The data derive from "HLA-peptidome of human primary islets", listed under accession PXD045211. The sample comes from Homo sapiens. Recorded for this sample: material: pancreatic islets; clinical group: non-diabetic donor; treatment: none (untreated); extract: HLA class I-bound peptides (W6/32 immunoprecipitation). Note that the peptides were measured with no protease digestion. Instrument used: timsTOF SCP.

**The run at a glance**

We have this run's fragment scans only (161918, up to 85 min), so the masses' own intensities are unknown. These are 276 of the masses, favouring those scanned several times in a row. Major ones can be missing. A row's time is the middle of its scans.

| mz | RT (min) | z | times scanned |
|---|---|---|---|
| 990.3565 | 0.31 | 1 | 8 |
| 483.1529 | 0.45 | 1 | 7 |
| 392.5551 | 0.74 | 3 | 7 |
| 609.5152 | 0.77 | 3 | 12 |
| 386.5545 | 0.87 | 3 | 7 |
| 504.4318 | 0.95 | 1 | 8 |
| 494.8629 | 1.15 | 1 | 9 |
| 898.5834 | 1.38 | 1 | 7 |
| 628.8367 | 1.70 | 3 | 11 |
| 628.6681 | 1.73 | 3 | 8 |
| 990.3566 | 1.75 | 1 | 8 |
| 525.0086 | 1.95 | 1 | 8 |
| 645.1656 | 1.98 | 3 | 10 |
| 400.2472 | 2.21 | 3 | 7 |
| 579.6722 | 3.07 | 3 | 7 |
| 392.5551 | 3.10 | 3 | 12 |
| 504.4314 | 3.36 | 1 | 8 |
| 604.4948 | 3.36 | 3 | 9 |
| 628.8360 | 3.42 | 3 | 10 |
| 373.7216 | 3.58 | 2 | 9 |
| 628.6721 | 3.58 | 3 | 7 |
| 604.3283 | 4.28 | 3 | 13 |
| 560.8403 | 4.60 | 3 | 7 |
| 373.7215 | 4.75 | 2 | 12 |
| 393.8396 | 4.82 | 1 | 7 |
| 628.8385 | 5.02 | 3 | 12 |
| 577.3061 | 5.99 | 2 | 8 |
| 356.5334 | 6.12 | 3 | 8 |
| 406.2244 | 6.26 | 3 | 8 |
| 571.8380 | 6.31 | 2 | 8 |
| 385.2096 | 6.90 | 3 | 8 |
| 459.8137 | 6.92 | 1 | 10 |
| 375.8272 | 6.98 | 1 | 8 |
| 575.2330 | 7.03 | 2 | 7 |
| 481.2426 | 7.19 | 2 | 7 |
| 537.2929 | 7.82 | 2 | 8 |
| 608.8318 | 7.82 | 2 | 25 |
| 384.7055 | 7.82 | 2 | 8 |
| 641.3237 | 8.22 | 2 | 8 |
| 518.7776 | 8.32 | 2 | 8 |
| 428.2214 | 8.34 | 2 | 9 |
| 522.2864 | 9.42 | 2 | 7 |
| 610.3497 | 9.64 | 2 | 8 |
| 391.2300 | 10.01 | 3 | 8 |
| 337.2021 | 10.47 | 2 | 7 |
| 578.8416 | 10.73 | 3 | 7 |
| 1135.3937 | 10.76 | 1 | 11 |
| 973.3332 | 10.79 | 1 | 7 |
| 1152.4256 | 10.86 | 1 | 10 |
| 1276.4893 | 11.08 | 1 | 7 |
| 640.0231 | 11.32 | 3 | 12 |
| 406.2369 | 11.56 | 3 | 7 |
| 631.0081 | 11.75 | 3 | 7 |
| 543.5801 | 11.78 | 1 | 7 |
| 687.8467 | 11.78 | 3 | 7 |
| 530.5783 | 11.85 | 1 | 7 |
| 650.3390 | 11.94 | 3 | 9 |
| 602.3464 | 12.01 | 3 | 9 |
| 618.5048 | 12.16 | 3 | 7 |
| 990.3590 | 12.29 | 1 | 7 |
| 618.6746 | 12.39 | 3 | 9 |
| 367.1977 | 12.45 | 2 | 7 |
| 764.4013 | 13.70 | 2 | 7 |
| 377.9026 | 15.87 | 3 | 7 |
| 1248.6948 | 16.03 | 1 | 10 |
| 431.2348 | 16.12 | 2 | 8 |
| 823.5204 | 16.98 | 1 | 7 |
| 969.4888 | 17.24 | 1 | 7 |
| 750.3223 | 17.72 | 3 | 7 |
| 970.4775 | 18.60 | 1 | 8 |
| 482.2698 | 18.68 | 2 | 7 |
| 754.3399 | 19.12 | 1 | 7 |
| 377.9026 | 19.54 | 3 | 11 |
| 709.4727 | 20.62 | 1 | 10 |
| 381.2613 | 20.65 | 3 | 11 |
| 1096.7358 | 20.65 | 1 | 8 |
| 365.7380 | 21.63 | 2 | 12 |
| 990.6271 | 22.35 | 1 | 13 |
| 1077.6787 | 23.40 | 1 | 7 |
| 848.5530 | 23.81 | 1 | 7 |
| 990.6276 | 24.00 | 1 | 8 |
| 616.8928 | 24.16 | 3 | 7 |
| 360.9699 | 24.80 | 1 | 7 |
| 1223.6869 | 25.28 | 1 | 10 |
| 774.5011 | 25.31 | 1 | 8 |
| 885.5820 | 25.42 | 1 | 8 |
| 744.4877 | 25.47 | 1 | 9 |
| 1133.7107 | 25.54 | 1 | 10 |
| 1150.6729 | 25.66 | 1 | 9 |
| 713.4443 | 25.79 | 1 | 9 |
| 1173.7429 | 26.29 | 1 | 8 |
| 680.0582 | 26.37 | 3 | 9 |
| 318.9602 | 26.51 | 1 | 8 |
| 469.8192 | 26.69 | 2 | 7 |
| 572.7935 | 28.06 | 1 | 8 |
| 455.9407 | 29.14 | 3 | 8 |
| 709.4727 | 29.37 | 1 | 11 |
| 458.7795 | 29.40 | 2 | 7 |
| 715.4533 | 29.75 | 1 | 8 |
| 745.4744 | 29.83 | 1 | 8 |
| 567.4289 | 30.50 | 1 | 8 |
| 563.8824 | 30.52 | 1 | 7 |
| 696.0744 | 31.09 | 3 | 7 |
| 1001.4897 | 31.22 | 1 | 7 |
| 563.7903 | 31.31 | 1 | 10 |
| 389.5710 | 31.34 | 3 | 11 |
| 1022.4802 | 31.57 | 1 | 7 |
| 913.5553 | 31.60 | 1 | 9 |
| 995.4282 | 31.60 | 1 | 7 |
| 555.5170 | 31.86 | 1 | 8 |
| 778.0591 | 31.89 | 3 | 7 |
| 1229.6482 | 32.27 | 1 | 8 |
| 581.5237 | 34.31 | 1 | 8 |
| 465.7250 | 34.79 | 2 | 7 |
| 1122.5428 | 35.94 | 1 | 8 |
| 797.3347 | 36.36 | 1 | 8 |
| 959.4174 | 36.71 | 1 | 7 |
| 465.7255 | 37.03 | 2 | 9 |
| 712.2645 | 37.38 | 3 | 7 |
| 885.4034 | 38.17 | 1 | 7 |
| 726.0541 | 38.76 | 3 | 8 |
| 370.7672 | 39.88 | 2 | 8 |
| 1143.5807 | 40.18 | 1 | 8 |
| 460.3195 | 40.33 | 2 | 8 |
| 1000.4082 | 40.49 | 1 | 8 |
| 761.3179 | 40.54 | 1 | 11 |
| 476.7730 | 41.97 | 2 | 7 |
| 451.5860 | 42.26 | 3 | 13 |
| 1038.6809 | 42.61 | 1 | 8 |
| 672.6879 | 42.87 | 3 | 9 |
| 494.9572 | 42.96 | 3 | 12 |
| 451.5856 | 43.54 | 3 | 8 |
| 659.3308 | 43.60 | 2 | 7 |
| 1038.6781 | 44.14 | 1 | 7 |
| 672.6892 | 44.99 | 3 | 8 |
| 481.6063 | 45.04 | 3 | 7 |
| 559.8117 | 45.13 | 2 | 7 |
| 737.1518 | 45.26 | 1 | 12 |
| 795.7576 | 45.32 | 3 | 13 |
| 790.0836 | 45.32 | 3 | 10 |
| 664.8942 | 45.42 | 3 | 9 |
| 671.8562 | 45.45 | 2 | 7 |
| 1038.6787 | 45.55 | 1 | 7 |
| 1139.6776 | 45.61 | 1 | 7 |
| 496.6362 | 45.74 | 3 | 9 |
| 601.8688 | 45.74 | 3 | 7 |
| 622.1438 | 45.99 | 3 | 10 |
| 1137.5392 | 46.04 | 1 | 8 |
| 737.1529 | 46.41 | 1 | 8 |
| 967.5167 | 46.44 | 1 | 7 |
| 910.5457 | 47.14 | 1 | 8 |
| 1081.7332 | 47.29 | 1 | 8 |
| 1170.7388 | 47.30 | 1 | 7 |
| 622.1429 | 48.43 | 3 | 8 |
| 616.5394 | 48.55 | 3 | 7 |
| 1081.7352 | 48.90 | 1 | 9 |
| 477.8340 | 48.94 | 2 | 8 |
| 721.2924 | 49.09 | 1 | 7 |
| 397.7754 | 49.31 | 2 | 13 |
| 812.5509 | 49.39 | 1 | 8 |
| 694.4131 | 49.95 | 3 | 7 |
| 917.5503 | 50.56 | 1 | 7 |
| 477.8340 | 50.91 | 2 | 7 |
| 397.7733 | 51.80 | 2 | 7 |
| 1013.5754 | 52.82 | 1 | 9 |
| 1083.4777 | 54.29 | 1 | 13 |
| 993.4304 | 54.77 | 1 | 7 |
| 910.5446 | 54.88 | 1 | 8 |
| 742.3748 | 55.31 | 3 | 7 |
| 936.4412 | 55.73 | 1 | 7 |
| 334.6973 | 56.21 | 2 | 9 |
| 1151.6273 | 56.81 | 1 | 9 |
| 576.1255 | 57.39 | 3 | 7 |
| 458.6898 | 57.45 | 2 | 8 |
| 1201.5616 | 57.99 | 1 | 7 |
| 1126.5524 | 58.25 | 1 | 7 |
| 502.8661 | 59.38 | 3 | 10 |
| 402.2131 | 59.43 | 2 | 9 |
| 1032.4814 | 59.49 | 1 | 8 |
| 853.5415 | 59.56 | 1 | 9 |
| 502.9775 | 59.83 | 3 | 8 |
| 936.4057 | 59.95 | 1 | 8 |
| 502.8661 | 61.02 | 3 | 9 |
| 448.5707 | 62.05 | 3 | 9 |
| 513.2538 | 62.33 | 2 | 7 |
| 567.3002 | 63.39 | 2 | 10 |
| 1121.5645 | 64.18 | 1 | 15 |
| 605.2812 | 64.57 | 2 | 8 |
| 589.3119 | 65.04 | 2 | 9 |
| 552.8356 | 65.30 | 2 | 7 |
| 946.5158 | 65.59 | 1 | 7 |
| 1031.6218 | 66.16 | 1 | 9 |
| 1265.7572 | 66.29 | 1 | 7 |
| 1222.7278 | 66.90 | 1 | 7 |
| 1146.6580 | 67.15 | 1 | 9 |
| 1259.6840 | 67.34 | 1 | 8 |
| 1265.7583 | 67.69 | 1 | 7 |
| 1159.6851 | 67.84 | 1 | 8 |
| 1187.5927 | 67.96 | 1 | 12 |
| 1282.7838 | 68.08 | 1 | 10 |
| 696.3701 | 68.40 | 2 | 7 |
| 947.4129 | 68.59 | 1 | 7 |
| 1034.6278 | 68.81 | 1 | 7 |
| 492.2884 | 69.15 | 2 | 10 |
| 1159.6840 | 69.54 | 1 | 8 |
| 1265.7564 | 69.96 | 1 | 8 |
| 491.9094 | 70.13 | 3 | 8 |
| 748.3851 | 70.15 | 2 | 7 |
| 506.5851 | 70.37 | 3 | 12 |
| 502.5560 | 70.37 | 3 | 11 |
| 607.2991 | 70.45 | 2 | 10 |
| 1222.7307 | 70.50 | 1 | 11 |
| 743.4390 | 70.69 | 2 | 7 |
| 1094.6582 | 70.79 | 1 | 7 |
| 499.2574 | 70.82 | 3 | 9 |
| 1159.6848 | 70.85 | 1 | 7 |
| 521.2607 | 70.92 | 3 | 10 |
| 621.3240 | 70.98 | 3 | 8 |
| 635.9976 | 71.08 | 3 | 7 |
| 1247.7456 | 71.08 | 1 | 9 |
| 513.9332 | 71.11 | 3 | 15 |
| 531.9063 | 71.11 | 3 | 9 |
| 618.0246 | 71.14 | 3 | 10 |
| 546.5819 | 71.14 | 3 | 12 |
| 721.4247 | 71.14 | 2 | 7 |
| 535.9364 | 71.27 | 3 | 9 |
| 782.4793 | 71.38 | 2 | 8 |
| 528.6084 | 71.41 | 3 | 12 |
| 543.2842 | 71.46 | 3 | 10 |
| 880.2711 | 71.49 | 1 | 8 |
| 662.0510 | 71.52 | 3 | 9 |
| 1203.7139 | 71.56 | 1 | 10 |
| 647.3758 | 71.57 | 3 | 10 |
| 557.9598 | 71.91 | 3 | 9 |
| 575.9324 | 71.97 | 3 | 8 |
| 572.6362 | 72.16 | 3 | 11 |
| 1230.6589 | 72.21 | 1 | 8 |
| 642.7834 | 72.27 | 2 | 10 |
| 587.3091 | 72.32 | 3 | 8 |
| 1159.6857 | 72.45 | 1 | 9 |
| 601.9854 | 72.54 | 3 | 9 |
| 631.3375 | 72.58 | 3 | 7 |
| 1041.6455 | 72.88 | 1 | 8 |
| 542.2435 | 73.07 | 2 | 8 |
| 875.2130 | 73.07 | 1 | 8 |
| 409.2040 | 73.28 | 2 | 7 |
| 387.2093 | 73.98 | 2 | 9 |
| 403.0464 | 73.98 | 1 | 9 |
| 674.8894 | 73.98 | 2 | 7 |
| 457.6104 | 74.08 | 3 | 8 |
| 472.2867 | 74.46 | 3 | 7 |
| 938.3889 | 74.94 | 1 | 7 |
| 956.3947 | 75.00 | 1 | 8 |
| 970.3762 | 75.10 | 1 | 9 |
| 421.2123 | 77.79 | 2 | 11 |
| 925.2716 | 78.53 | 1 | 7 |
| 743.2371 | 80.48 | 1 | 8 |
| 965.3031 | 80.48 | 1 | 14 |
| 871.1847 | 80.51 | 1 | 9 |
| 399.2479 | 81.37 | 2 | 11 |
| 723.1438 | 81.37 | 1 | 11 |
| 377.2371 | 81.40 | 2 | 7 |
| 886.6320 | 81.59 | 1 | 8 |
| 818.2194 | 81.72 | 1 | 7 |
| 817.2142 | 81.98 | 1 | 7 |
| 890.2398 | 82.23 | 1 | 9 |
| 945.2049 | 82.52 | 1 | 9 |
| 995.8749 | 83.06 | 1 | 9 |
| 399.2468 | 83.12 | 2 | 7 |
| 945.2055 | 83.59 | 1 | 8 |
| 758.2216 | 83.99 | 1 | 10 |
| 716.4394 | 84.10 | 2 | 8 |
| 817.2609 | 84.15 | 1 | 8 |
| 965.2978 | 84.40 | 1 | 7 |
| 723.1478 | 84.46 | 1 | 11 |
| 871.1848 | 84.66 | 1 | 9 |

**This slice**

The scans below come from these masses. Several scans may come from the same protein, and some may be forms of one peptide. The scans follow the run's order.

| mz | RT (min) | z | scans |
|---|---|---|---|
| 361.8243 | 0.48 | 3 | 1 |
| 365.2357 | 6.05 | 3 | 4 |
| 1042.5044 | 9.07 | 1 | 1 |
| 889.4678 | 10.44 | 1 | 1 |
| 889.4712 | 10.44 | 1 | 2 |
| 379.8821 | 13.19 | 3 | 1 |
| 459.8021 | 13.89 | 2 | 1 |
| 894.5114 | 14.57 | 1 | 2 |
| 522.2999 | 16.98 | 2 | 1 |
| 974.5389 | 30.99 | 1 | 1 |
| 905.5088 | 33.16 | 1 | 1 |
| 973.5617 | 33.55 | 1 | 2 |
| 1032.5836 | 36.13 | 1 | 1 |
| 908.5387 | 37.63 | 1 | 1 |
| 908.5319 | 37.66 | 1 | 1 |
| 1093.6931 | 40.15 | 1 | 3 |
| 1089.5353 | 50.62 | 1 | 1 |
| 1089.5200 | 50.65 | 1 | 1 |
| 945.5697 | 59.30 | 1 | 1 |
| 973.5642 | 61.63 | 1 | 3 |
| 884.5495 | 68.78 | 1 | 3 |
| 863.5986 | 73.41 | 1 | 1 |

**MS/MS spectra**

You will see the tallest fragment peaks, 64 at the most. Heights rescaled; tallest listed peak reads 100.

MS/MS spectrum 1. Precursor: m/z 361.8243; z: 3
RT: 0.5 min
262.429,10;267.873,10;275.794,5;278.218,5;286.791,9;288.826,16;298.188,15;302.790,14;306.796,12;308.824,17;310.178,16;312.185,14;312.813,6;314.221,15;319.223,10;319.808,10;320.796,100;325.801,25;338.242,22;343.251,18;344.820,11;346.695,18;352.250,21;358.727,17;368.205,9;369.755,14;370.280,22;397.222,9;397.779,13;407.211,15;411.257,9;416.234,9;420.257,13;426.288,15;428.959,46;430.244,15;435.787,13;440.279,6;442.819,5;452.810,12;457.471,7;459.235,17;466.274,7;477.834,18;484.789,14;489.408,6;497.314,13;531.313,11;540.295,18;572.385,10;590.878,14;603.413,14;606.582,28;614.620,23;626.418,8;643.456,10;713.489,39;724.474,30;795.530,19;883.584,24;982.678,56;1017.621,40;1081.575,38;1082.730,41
Best candidate: none found

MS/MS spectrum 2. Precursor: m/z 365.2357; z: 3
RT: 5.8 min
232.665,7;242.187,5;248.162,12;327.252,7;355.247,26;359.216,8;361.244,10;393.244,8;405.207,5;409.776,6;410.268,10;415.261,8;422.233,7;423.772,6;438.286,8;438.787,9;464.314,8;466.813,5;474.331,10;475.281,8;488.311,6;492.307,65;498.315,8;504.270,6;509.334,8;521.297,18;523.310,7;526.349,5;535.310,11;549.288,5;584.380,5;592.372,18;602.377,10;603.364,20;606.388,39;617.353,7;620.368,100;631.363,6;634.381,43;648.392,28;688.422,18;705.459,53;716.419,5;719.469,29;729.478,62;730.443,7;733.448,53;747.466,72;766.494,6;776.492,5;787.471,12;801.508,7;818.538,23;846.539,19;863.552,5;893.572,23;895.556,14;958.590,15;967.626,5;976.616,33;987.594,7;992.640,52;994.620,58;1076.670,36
Best candidate: VVRHQLLKT (very strong)
Peak labels:
248.162: y2+
361.244: y3+
474.331: y4+
895.556: y7+
994.620: y8+
355.247: b3+
492.307: b4+
620.368: b5+
733.448: b6+
846.539: b7+
423.772: b7++
584.380: y5-H2O+
976.616: y8-H2O+
475.281: b4-NH3+
716.419: b6-NH3+
415.261: b7-NH3++
327.252: a3+
464.314: a4+
592.372: a5+
705.459: a6+
818.538: a7+
393.244: int. VRH
422.233: int. RHQ
521.297: int. VRHQ
535.310: int. RHQL

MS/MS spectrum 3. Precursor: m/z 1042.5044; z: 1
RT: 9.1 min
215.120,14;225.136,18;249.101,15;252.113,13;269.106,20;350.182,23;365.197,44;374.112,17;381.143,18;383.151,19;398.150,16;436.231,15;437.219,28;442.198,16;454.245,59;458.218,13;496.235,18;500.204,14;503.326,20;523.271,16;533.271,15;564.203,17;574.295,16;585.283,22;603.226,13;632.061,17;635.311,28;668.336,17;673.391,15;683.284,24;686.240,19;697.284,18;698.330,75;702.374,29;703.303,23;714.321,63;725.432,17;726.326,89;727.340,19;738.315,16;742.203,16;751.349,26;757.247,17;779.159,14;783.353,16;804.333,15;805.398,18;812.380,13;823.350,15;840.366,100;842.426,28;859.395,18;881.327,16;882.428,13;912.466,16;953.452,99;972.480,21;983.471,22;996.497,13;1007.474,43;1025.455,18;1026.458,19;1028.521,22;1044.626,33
Best candidate: AEKEMHNLA (very strong)
Peak labels:
454.245: y4+
585.283: y5+
714.321: y6+
842.426: y7+
458.218: b4+
726.326: b6+
840.366: b7+
953.452: b8+
436.231: y4-H2O+
437.219: y4-NH3+
697.284: y6-NH3+
823.350: b7-NH3+
698.330: a6+
812.380: a7+
1025.455: p-NH3+
365.197: int. HNL
383.151: int. MHN
398.150: int. EMH
496.235: int. MHNL
727.340: b6+ 13C
1026.458: p-NH3+ 13C

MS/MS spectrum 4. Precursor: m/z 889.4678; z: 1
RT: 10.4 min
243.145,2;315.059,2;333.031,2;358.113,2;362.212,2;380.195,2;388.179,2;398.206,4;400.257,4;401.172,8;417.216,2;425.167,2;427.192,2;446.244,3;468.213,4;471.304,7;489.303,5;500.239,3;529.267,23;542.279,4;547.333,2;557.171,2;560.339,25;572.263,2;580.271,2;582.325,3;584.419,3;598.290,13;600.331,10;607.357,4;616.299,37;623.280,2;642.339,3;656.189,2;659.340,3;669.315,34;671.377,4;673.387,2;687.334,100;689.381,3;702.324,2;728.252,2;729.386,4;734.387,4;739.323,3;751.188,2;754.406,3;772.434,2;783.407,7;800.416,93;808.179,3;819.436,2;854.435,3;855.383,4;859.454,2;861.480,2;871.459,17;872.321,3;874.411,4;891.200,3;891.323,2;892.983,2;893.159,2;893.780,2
Best candidate: AEEAKSAIA (very strong)
Peak labels:
489.303: y5+
560.339: y6+
689.381: y7+
401.172: b4+
529.267: b5+
616.299: b6+
687.334: b7+
800.416: b8+
471.304: y5-H2O+
671.377: y7-H2O+
598.290: b6-H2O+
669.315: b7-H2O+
783.407: b8-NH3+
659.340: a7+
871.459: p-H2O+
400.257: int. KSAI

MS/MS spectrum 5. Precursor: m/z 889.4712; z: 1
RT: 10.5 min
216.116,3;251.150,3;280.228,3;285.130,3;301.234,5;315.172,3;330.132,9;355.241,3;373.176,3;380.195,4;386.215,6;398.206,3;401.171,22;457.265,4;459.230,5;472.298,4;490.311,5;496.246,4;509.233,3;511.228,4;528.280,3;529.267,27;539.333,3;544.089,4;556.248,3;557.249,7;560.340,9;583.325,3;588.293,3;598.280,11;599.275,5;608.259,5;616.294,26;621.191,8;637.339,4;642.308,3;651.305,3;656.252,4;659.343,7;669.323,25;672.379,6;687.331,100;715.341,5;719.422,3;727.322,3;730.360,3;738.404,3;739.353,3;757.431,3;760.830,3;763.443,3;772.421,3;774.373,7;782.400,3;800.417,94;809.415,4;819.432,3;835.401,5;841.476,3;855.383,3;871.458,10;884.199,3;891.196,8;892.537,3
The same precursor as scan 4 and at about the same time. Shared peaks include that scan's b4+, b5+, b6+, b7+, b8+ and y6+.
Best candidate: AEEAKSAIA (very strong)
Peak labels:
560.340: y6+
330.132: b3+
401.171: b4+
529.267: b5+
616.294: b6+
687.331: b7+
800.417: b8+
598.280: b6-H2O+
599.275: b6-NH3+
669.323: b7-H2O+
782.400: b8-H2O+
373.176: a4+
588.293: a6+
659.343: a7+
772.421: a8+
871.458: p-H2O+

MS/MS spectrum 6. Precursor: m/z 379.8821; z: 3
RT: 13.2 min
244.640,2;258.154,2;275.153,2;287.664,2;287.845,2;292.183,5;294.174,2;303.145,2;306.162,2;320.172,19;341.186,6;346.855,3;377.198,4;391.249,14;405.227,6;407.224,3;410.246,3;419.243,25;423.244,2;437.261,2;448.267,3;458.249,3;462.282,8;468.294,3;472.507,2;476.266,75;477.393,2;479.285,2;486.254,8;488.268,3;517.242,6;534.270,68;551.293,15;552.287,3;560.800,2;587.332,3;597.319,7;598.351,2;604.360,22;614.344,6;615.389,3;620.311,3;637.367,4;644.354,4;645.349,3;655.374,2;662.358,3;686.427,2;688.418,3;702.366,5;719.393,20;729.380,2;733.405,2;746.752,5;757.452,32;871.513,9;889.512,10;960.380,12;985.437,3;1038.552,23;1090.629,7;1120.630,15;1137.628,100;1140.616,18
Best candidate: RYVDKARMV (very strong)
Peak labels:
405.227: y3+
476.266: y4+
604.360: y5+
719.393: y6+
320.172: b2+
419.243: b3+
534.270: b4+
662.358: b5+
733.405: b6+
889.512: b7+
458.249: y4-H2O+
587.332: y5-NH3+
294.174: y5-NH3++
702.366: y6-NH3+
303.145: b2-NH3+
517.242: b4-NH3+
644.354: b5-H2O+
645.349: b5-NH3+
871.513: b7-H2O+
292.183: a2+
391.249: a3+
1137.628: p+

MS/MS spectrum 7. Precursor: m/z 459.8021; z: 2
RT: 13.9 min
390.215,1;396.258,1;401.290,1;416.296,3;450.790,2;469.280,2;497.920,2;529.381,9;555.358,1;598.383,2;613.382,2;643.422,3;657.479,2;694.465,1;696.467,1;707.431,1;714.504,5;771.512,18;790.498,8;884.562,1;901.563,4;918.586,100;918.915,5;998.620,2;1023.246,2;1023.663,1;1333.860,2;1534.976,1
Best candidate: FGGKILRK (very strong)
Peak labels:
416.296: y3+
529.381: y4+
657.479: y5+
714.504: y6+
771.512: y7+
390.215: b4+
598.383: b6-H2O+
450.790: p-H2O++
918.586: p+

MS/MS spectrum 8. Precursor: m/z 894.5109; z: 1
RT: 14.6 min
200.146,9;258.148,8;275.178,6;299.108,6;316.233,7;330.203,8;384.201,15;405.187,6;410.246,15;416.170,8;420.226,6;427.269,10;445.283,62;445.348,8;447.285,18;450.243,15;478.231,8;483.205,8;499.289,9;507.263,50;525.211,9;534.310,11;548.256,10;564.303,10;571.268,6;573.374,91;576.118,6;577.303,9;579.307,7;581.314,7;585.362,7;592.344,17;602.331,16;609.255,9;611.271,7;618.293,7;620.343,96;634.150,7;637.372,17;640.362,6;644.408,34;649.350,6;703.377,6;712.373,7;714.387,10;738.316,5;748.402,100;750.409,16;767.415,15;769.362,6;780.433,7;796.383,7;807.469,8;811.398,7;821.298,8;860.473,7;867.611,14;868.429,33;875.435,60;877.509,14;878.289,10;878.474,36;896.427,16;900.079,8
Best candidate: SYAKGLQK (very strong)
Peak labels:
275.178: y2+
445.283: y4+
573.374: y5+
644.408: y6+
807.469: y7+
450.243: b4+
507.263: b5+
620.343: b6+
748.402: b7+
427.269: y4-H2O+
602.331: b6-H2O+
592.344: a6+
877.509: p-NH3+
420.226: int. YAKG

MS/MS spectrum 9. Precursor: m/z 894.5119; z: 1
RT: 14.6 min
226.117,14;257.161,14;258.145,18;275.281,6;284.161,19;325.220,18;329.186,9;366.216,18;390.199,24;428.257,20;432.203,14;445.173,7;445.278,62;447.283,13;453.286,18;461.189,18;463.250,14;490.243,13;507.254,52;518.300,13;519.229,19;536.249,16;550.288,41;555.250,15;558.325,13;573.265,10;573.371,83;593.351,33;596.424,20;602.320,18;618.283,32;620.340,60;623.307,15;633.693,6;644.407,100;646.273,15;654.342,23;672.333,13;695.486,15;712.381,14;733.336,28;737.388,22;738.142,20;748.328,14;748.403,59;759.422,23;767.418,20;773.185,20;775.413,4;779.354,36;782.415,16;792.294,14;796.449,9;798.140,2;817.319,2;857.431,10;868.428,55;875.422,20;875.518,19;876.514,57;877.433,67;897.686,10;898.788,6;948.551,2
Same precursor as scan 8 and at about the same time. The peaks in common include scan 8's b5+, b6+, b7+, y4+, y5+ and y6+.
Best candidate: SYAKGLQK (very strong)
Peak labels:
445.278: y4+
573.371: y5+
644.407: y6+
507.254: b5+
620.340: b6+
748.403: b7+
257.161: y2-H2O+
428.257: y4-NH3+
602.320: b6-H2O+

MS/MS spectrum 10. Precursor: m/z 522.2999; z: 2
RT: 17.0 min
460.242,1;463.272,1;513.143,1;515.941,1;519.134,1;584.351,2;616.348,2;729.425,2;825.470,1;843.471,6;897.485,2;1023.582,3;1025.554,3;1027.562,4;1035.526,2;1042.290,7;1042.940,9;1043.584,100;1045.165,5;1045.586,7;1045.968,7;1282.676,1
Best candidate: SLNLRPTDK (strong)
Peak labels:
460.242: y4+
616.348: y5+
729.425: y6+
843.471: y7+
584.351: b5+
897.485: b8+
825.470: y7-H2O+
1043.584: p+

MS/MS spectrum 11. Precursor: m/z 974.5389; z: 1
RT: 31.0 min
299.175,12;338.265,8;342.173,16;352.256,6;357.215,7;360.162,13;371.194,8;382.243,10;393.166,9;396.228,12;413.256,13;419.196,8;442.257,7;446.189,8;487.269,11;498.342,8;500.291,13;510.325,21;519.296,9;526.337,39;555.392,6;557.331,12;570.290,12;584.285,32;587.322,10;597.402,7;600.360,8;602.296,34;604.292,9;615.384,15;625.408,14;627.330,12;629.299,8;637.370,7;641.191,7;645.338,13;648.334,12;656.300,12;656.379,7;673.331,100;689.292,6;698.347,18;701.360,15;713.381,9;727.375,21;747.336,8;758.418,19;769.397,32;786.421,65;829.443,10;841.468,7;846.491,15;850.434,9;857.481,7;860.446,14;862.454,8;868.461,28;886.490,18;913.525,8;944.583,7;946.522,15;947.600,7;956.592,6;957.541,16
Best candidate: MEVKNALVA (strong)
Peak labels:
615.384: y6+
360.162: b3+
602.296: b5+
673.331: b6+
786.421: b7+
584.285: b5-H2O+
656.300: b6-NH3+
769.397: b7-NH3+
868.461: b8-NH3+
645.338: a6+
758.418: a7+
299.175: int. NAL
357.215: int. EVK
413.256: int. VKNA

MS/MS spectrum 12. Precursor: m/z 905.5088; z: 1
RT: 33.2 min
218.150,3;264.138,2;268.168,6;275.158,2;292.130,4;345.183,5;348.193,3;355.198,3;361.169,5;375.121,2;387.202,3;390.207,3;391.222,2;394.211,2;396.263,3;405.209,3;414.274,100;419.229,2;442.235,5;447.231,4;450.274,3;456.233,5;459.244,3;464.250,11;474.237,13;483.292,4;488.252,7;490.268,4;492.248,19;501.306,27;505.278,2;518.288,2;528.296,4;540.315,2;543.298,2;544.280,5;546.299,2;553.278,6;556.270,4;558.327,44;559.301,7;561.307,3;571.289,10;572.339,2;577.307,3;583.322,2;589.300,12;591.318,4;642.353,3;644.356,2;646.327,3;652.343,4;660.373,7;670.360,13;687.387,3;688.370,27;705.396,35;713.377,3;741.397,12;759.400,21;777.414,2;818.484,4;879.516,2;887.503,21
Best candidate: SLFGSPVAK (very strong)
Peak labels:
218.150: y2+
414.274: y4+
501.306: y5+
558.327: y6+
705.396: y7+
818.484: y8+
348.193: b3+
492.248: b5+
589.300: b6+
688.370: b7+
759.400: b8+
396.263: y4-H2O+
483.292: y5-H2O+
540.315: y6-H2O+
687.387: y7-H2O+
387.202: b4-H2O+
474.237: b5-H2O+
571.289: b6-H2O+
670.360: b7-H2O+
741.397: b8-H2O+
464.250: a5+
561.307: a6+
660.373: a7+
887.503: p-H2O+
268.168: int. PVA
292.130: int. FGS
355.198: int. SPVA
405.209: int. LFGS

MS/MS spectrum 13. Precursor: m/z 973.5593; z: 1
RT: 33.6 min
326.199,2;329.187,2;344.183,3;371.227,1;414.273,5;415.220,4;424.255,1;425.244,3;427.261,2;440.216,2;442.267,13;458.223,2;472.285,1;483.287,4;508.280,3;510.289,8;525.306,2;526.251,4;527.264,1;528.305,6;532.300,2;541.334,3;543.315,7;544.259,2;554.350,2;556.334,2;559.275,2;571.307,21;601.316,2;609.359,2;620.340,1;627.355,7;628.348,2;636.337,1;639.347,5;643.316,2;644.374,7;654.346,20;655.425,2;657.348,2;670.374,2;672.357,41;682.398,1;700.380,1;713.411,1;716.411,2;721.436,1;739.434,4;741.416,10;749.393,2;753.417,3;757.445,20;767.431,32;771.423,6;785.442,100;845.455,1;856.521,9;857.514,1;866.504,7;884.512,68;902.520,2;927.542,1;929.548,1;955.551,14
Best candidate: KEAIETIVA (very strong)
Peak labels:
532.300: y5+
716.411: y7+
845.455: y8+
329.187: b3+
442.267: b4+
571.307: b5+
672.357: b6+
785.442: b7+
884.512: b8+
424.255: b4-H2O+
425.244: b4-NH3+
654.346: b6-H2O+
767.431: b7-H2O+
866.504: b8-H2O+
414.273: a4+
543.315: a5+
757.445: a7+
856.521: a8+
955.551: p-H2O+
344.183: int. IET
415.220: int. AIET
857.514: a8+ 13C

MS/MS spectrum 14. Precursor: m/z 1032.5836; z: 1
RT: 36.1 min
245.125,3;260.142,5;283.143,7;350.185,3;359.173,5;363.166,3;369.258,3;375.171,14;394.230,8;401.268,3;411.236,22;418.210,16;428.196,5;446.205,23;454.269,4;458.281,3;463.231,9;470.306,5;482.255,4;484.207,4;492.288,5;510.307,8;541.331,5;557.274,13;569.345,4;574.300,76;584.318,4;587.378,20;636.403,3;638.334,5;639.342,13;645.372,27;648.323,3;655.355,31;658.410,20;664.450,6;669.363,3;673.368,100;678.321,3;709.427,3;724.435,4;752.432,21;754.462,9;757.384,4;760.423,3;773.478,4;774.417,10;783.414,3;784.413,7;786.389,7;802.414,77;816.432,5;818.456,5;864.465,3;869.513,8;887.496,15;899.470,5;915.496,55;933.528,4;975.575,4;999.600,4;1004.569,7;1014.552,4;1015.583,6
Best candidate: YPNAKVELV (very strong)
Peak labels:
587.378: y5+
658.410: y6+
869.513: y8+
375.171: b3+
446.205: b4+
574.300: b5+
673.368: b6+
802.414: b7+
915.496: b8+
428.196: b4-H2O+
557.274: b5-NH3+
655.355: b6-H2O+
418.210: a4+
645.372: a6+
774.417: a7+
887.496: a8+
283.143: int. PNA
411.236: int. PNAK
470.306: int. KVEL
510.307: int. PNAKV
639.342: int. PNAKVE

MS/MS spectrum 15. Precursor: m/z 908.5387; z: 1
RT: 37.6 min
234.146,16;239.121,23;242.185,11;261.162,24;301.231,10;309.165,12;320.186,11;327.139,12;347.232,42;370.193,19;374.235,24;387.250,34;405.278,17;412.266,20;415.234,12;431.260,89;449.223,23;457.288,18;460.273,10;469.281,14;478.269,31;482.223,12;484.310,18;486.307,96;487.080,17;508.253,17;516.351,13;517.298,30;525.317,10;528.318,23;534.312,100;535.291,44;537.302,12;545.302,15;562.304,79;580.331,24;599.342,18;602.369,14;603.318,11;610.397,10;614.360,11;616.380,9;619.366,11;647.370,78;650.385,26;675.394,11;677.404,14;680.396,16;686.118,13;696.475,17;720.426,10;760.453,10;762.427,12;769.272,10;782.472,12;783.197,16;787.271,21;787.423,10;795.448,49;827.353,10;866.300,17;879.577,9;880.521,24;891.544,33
Best candidate: LFIGMISK (very strong)
Peak labels:
234.146: y2+
347.232: y3+
478.269: y4+
535.291: y5+
795.448: y7+
261.162: b2+
431.260: b4+
562.304: b5+
675.394: b6+
762.427: b7+
460.273: y4-H2O+
534.312: a5+
415.234: int. IGMI
449.223: int. FIGM

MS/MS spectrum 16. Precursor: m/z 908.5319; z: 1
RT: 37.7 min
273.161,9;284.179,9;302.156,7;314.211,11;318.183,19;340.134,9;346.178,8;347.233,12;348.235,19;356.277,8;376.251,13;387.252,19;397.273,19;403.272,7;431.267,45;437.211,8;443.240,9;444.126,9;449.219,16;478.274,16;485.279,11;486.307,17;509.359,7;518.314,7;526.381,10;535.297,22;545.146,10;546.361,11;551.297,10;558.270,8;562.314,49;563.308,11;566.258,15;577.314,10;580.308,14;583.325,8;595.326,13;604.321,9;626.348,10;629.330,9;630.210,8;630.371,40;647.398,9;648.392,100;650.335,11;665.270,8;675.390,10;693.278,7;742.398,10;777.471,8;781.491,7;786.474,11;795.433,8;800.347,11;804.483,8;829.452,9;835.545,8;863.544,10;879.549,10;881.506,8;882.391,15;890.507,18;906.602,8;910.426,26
The same precursor as scan 15 and at about the same time. Shared peaks include that scan's b4+, b5+, b6+, y3+, y4+, y5+ and y7+.
Best candidate: LFIGMISK (very strong)
Peak labels:
347.233: y3+
478.274: y4+
535.297: y5+
648.392: y6+
795.433: y7+
431.267: b4+
562.314: b5+
675.390: b6+
630.371: y6-H2O+
403.272: a4+
647.398: a6+
890.507: p-H2O+
302.156: int. IGM
318.183: int. FIG
563.308: b5+ 13C

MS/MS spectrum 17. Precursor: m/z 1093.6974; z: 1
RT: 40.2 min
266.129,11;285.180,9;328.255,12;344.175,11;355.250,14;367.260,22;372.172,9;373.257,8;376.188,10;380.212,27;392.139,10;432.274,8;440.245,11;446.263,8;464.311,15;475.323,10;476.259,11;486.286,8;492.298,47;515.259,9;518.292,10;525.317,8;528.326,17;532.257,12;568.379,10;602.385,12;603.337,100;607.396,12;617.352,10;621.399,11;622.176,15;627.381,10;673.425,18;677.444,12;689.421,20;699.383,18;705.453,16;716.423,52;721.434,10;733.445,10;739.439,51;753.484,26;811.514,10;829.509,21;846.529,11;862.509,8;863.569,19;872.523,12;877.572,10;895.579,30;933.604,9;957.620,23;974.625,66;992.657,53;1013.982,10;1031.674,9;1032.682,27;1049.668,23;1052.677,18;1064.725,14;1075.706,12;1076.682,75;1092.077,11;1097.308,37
The same neutral mass as scan 2, in a different charge state, but 34 min later. Shared peaks include scan 2's b3+, b4+, b6+ and b7+.
Best candidate: VVRHQLLKT (very strong)
Peak labels:
602.385: y5+
739.439: y6+
355.250: b3+
492.298: b4+
733.445: b6+
846.529: b7+
974.625: b8+
721.434: y6-H2O+
603.337: b5-NH3+
716.423: b6-NH3+
829.509: b7-NH3+
957.620: b8-NH3+
464.311: a4+
705.453: a6+
1076.682: p-NH3+
266.129: int. HQ

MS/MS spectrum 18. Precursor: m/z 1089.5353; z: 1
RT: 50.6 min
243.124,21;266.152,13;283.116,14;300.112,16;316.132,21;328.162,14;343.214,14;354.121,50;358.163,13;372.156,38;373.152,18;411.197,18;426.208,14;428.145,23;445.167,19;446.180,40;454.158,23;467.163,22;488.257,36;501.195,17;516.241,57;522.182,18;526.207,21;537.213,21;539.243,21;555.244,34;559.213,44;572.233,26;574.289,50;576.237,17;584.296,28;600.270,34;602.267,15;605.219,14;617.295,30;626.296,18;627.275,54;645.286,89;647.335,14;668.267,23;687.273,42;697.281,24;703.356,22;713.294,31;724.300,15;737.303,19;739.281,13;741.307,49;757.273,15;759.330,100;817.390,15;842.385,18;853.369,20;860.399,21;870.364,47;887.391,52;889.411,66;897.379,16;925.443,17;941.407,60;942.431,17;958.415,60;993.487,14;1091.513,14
Best candidate: SLWEENQAL (very strong)
Peak labels:
574.289: y5+
889.411: y7+
516.241: b4+
645.286: b5+
759.330: b6+
887.391: b7+
958.415: b8+
627.275: b5-H2O+
741.307: b6-H2O+
870.364: b7-NH3+
941.407: b8-NH3+
488.257: a4+
617.295: a5+
372.156: int. ENQ
445.167: int. WEE
501.195: int. EENQ
559.213: int. WEEN

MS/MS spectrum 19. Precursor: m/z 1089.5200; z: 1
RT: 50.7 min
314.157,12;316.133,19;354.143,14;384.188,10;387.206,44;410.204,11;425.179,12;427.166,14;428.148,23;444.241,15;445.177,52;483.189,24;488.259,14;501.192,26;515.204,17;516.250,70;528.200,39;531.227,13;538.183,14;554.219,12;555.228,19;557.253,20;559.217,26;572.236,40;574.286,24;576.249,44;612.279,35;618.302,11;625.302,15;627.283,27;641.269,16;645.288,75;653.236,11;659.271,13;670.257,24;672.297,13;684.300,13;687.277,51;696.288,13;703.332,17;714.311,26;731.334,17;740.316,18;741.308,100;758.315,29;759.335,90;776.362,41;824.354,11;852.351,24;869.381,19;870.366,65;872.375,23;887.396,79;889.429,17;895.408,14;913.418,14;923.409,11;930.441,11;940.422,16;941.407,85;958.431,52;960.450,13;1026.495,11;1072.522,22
Same precursor as scan 18 and at about the same time. The peaks in common include scan 18's b4+, b5+, b6+, b7+, b8+ and y5+.
Best candidate: SLWEENQAL (very strong)
Peak labels:
574.286: y5+
703.332: y6+
387.206: b3+
516.250: b4+
645.288: b5+
759.335: b6+
887.396: b7+
958.431: b8+
557.253: y5-NH3+
872.375: y7-NH3+
627.283: b5-H2O+
869.381: b7-H2O+
870.366: b7-NH3+
940.422: b8-H2O+
941.407: b8-NH3+
488.259: a4+
731.334: a6+
930.441: a8+
316.133: int. WE
427.166: int. WEE-H2O
445.177: int. WEE
501.192: int. EENQ
559.217: int. WEEN

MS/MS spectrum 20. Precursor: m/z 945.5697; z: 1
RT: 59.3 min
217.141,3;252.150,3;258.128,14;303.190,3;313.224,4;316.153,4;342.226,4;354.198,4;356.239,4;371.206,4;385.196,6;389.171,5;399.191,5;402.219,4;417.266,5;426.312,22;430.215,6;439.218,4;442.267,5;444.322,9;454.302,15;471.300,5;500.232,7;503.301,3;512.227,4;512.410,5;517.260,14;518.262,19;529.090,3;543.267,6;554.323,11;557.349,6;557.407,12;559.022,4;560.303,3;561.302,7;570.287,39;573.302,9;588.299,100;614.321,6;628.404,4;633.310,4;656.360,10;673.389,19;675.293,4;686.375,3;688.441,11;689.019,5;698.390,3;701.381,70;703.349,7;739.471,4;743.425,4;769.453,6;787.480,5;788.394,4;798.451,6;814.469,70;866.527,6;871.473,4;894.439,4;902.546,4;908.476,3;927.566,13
Best candidate: WAMKALLI (very strong)
Peak labels:
557.407: y5+
688.441: y6+
258.128: b2+
389.171: b3+
517.260: b4+
588.299: b5+
701.381: b6+
814.469: b7+
500.232: b4-NH3+
570.287: b5-H2O+
560.303: a5+
673.389: a6+
927.566: p-H2O+
313.224: int. KAL
402.219: int. AMKA
426.312: int. KALL

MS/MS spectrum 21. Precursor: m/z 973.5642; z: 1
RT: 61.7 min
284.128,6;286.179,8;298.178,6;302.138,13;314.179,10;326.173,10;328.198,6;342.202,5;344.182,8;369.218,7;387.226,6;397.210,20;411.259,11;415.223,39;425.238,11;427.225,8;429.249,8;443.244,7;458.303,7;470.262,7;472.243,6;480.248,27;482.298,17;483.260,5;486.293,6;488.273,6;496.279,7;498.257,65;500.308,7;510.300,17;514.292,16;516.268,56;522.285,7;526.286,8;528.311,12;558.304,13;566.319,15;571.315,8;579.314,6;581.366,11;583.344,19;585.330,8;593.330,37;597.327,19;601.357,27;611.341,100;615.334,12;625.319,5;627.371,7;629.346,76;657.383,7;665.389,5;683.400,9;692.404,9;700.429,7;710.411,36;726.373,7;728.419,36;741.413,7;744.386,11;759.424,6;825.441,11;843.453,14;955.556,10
Best candidate: TLAETLVNL (very strong)
Peak labels:
458.303: y4+
759.424: y7+
286.179: b3+
415.223: b4+
516.268: b5+
629.346: b6+
728.419: b7+
741.413: y7-H2O+
397.210: b4-H2O+
498.257: b5-H2O+
611.341: b6-H2O+
710.411: b7-H2O+
825.441: b8-NH3+
387.226: a4+
488.273: a5+
601.357: a6+
700.429: a7+
955.556: p-H2O+
284.128: int. AET-H2O
302.138: int. AET
326.173: int. ETL-H2O
344.182: int. ETL

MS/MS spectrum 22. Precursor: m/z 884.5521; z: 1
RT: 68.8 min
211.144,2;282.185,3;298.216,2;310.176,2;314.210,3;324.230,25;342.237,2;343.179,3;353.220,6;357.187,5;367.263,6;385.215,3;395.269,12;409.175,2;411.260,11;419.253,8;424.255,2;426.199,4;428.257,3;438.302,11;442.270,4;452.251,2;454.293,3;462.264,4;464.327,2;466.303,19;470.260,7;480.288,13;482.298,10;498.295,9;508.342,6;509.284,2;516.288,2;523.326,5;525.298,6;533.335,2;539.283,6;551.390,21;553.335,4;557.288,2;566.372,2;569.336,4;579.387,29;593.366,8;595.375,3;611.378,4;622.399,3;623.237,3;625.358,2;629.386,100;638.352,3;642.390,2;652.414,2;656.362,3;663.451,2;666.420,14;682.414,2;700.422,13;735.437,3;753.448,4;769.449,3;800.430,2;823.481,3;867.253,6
Best candidate: ALAPLLSSL (very strong)
Peak labels:
419.253: y4+
629.386: y6+
700.422: y7+
353.220: b4+
466.303: b5+
579.387: b6+
666.420: b7+
753.448: b8+
611.378: y6-H2O+
682.414: y7-H2O+
735.437: b8-H2O+
438.302: a5+
551.390: a6+
211.144: int. PL
282.185: int. LAP
314.210: int. LLS
324.230: int. PLL
395.269: int. LAPL
411.260: int. PLLS
498.295: int. PLLSS

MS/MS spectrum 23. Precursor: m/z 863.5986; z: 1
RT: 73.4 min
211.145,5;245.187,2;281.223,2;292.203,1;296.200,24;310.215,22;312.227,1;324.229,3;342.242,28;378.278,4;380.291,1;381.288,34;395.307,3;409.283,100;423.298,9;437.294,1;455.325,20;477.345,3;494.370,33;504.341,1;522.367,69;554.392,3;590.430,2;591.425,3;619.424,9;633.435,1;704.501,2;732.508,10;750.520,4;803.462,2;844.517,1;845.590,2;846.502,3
Best candidate: LPVVLPLL (very strong)
Peak labels:
245.187: y2+
342.242: y3+
455.325: y4+
554.392: y5+
750.520: y7+
211.145: b2+
310.215: b3+
409.283: b4+
522.367: b5+
619.424: b6+
732.508: b7+
324.229: y3-H2O+
381.288: a4+
494.370: a5+
591.425: a6+
704.501: a7+
845.590: p-H2O+
296.200: int. PVV
312.227: int. VVL
423.298: int. VLPL

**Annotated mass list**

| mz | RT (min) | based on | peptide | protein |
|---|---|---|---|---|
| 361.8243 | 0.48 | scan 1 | no label | - |
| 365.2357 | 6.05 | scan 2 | VVRHQLLKT | COX7C |
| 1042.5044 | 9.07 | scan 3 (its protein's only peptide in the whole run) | AEKEMHNLA | RIOK3 (rests on one peptide) |
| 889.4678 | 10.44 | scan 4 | AEEAKSAIA | RDX |
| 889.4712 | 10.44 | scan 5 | AEEAKSAIA | RDX |
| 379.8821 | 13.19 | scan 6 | RYVDKARMV | HOOK2 |
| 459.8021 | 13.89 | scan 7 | FGGKILRK | PHRF1 |
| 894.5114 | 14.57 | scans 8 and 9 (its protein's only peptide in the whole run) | SYAKGLQK | NOSTRIN (rests on one peptide) |
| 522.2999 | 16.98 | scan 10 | SLNLRPTDK | HOOK2 |
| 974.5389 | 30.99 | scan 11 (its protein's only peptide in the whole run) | MEVKNALVA | GIT2 (rests on one peptide) |
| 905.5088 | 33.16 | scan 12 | SLFGSPVAK | MRTFB |
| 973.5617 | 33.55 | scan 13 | KEAIETIVA | GNAS |
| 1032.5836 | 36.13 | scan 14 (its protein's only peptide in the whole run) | YPNAKVELV | PDLIM4 (rests on one peptide) |
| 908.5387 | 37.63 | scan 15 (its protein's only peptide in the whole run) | LFIGMISK | CELF1 (rests on one peptide) |
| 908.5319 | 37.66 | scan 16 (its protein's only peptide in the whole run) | LFIGMISK | CELF1 (rests on one peptide) |
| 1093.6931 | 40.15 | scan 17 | VVRHQLLKT | COX7C |
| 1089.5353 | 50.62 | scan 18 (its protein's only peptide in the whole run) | SLWEENQAL | LAMA5 (rests on one peptide) |
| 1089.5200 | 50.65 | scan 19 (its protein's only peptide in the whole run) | SLWEENQAL | LAMA5 (rests on one peptide) |
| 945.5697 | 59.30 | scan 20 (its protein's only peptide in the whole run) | WAMKALLI | PTDSS1 (rests on one peptide) |
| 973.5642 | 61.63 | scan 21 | TLAETLVNL | ANKRD52 |
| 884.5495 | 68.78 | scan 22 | ALAPLLSSL | ANKRD52 |
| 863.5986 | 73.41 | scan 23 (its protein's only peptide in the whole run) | LPVVLPLL | ARSB (rests on one peptide) |

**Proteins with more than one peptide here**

- Scans 6 and 10: 2 peptides of Protein Hook homolog 2 (HOOK2, Q96ED9). These scans cover residues 602-610 and 710-718 of its 719 residues.
- Scans 21 and 22: 2 peptides of Serine/threonine-protein phosphatase 6 regulatory ankyrin repeat subunit C (ANKRD52, Q8NB46). These scans cover residues 125-133 and 603-611 of its 1076 residues.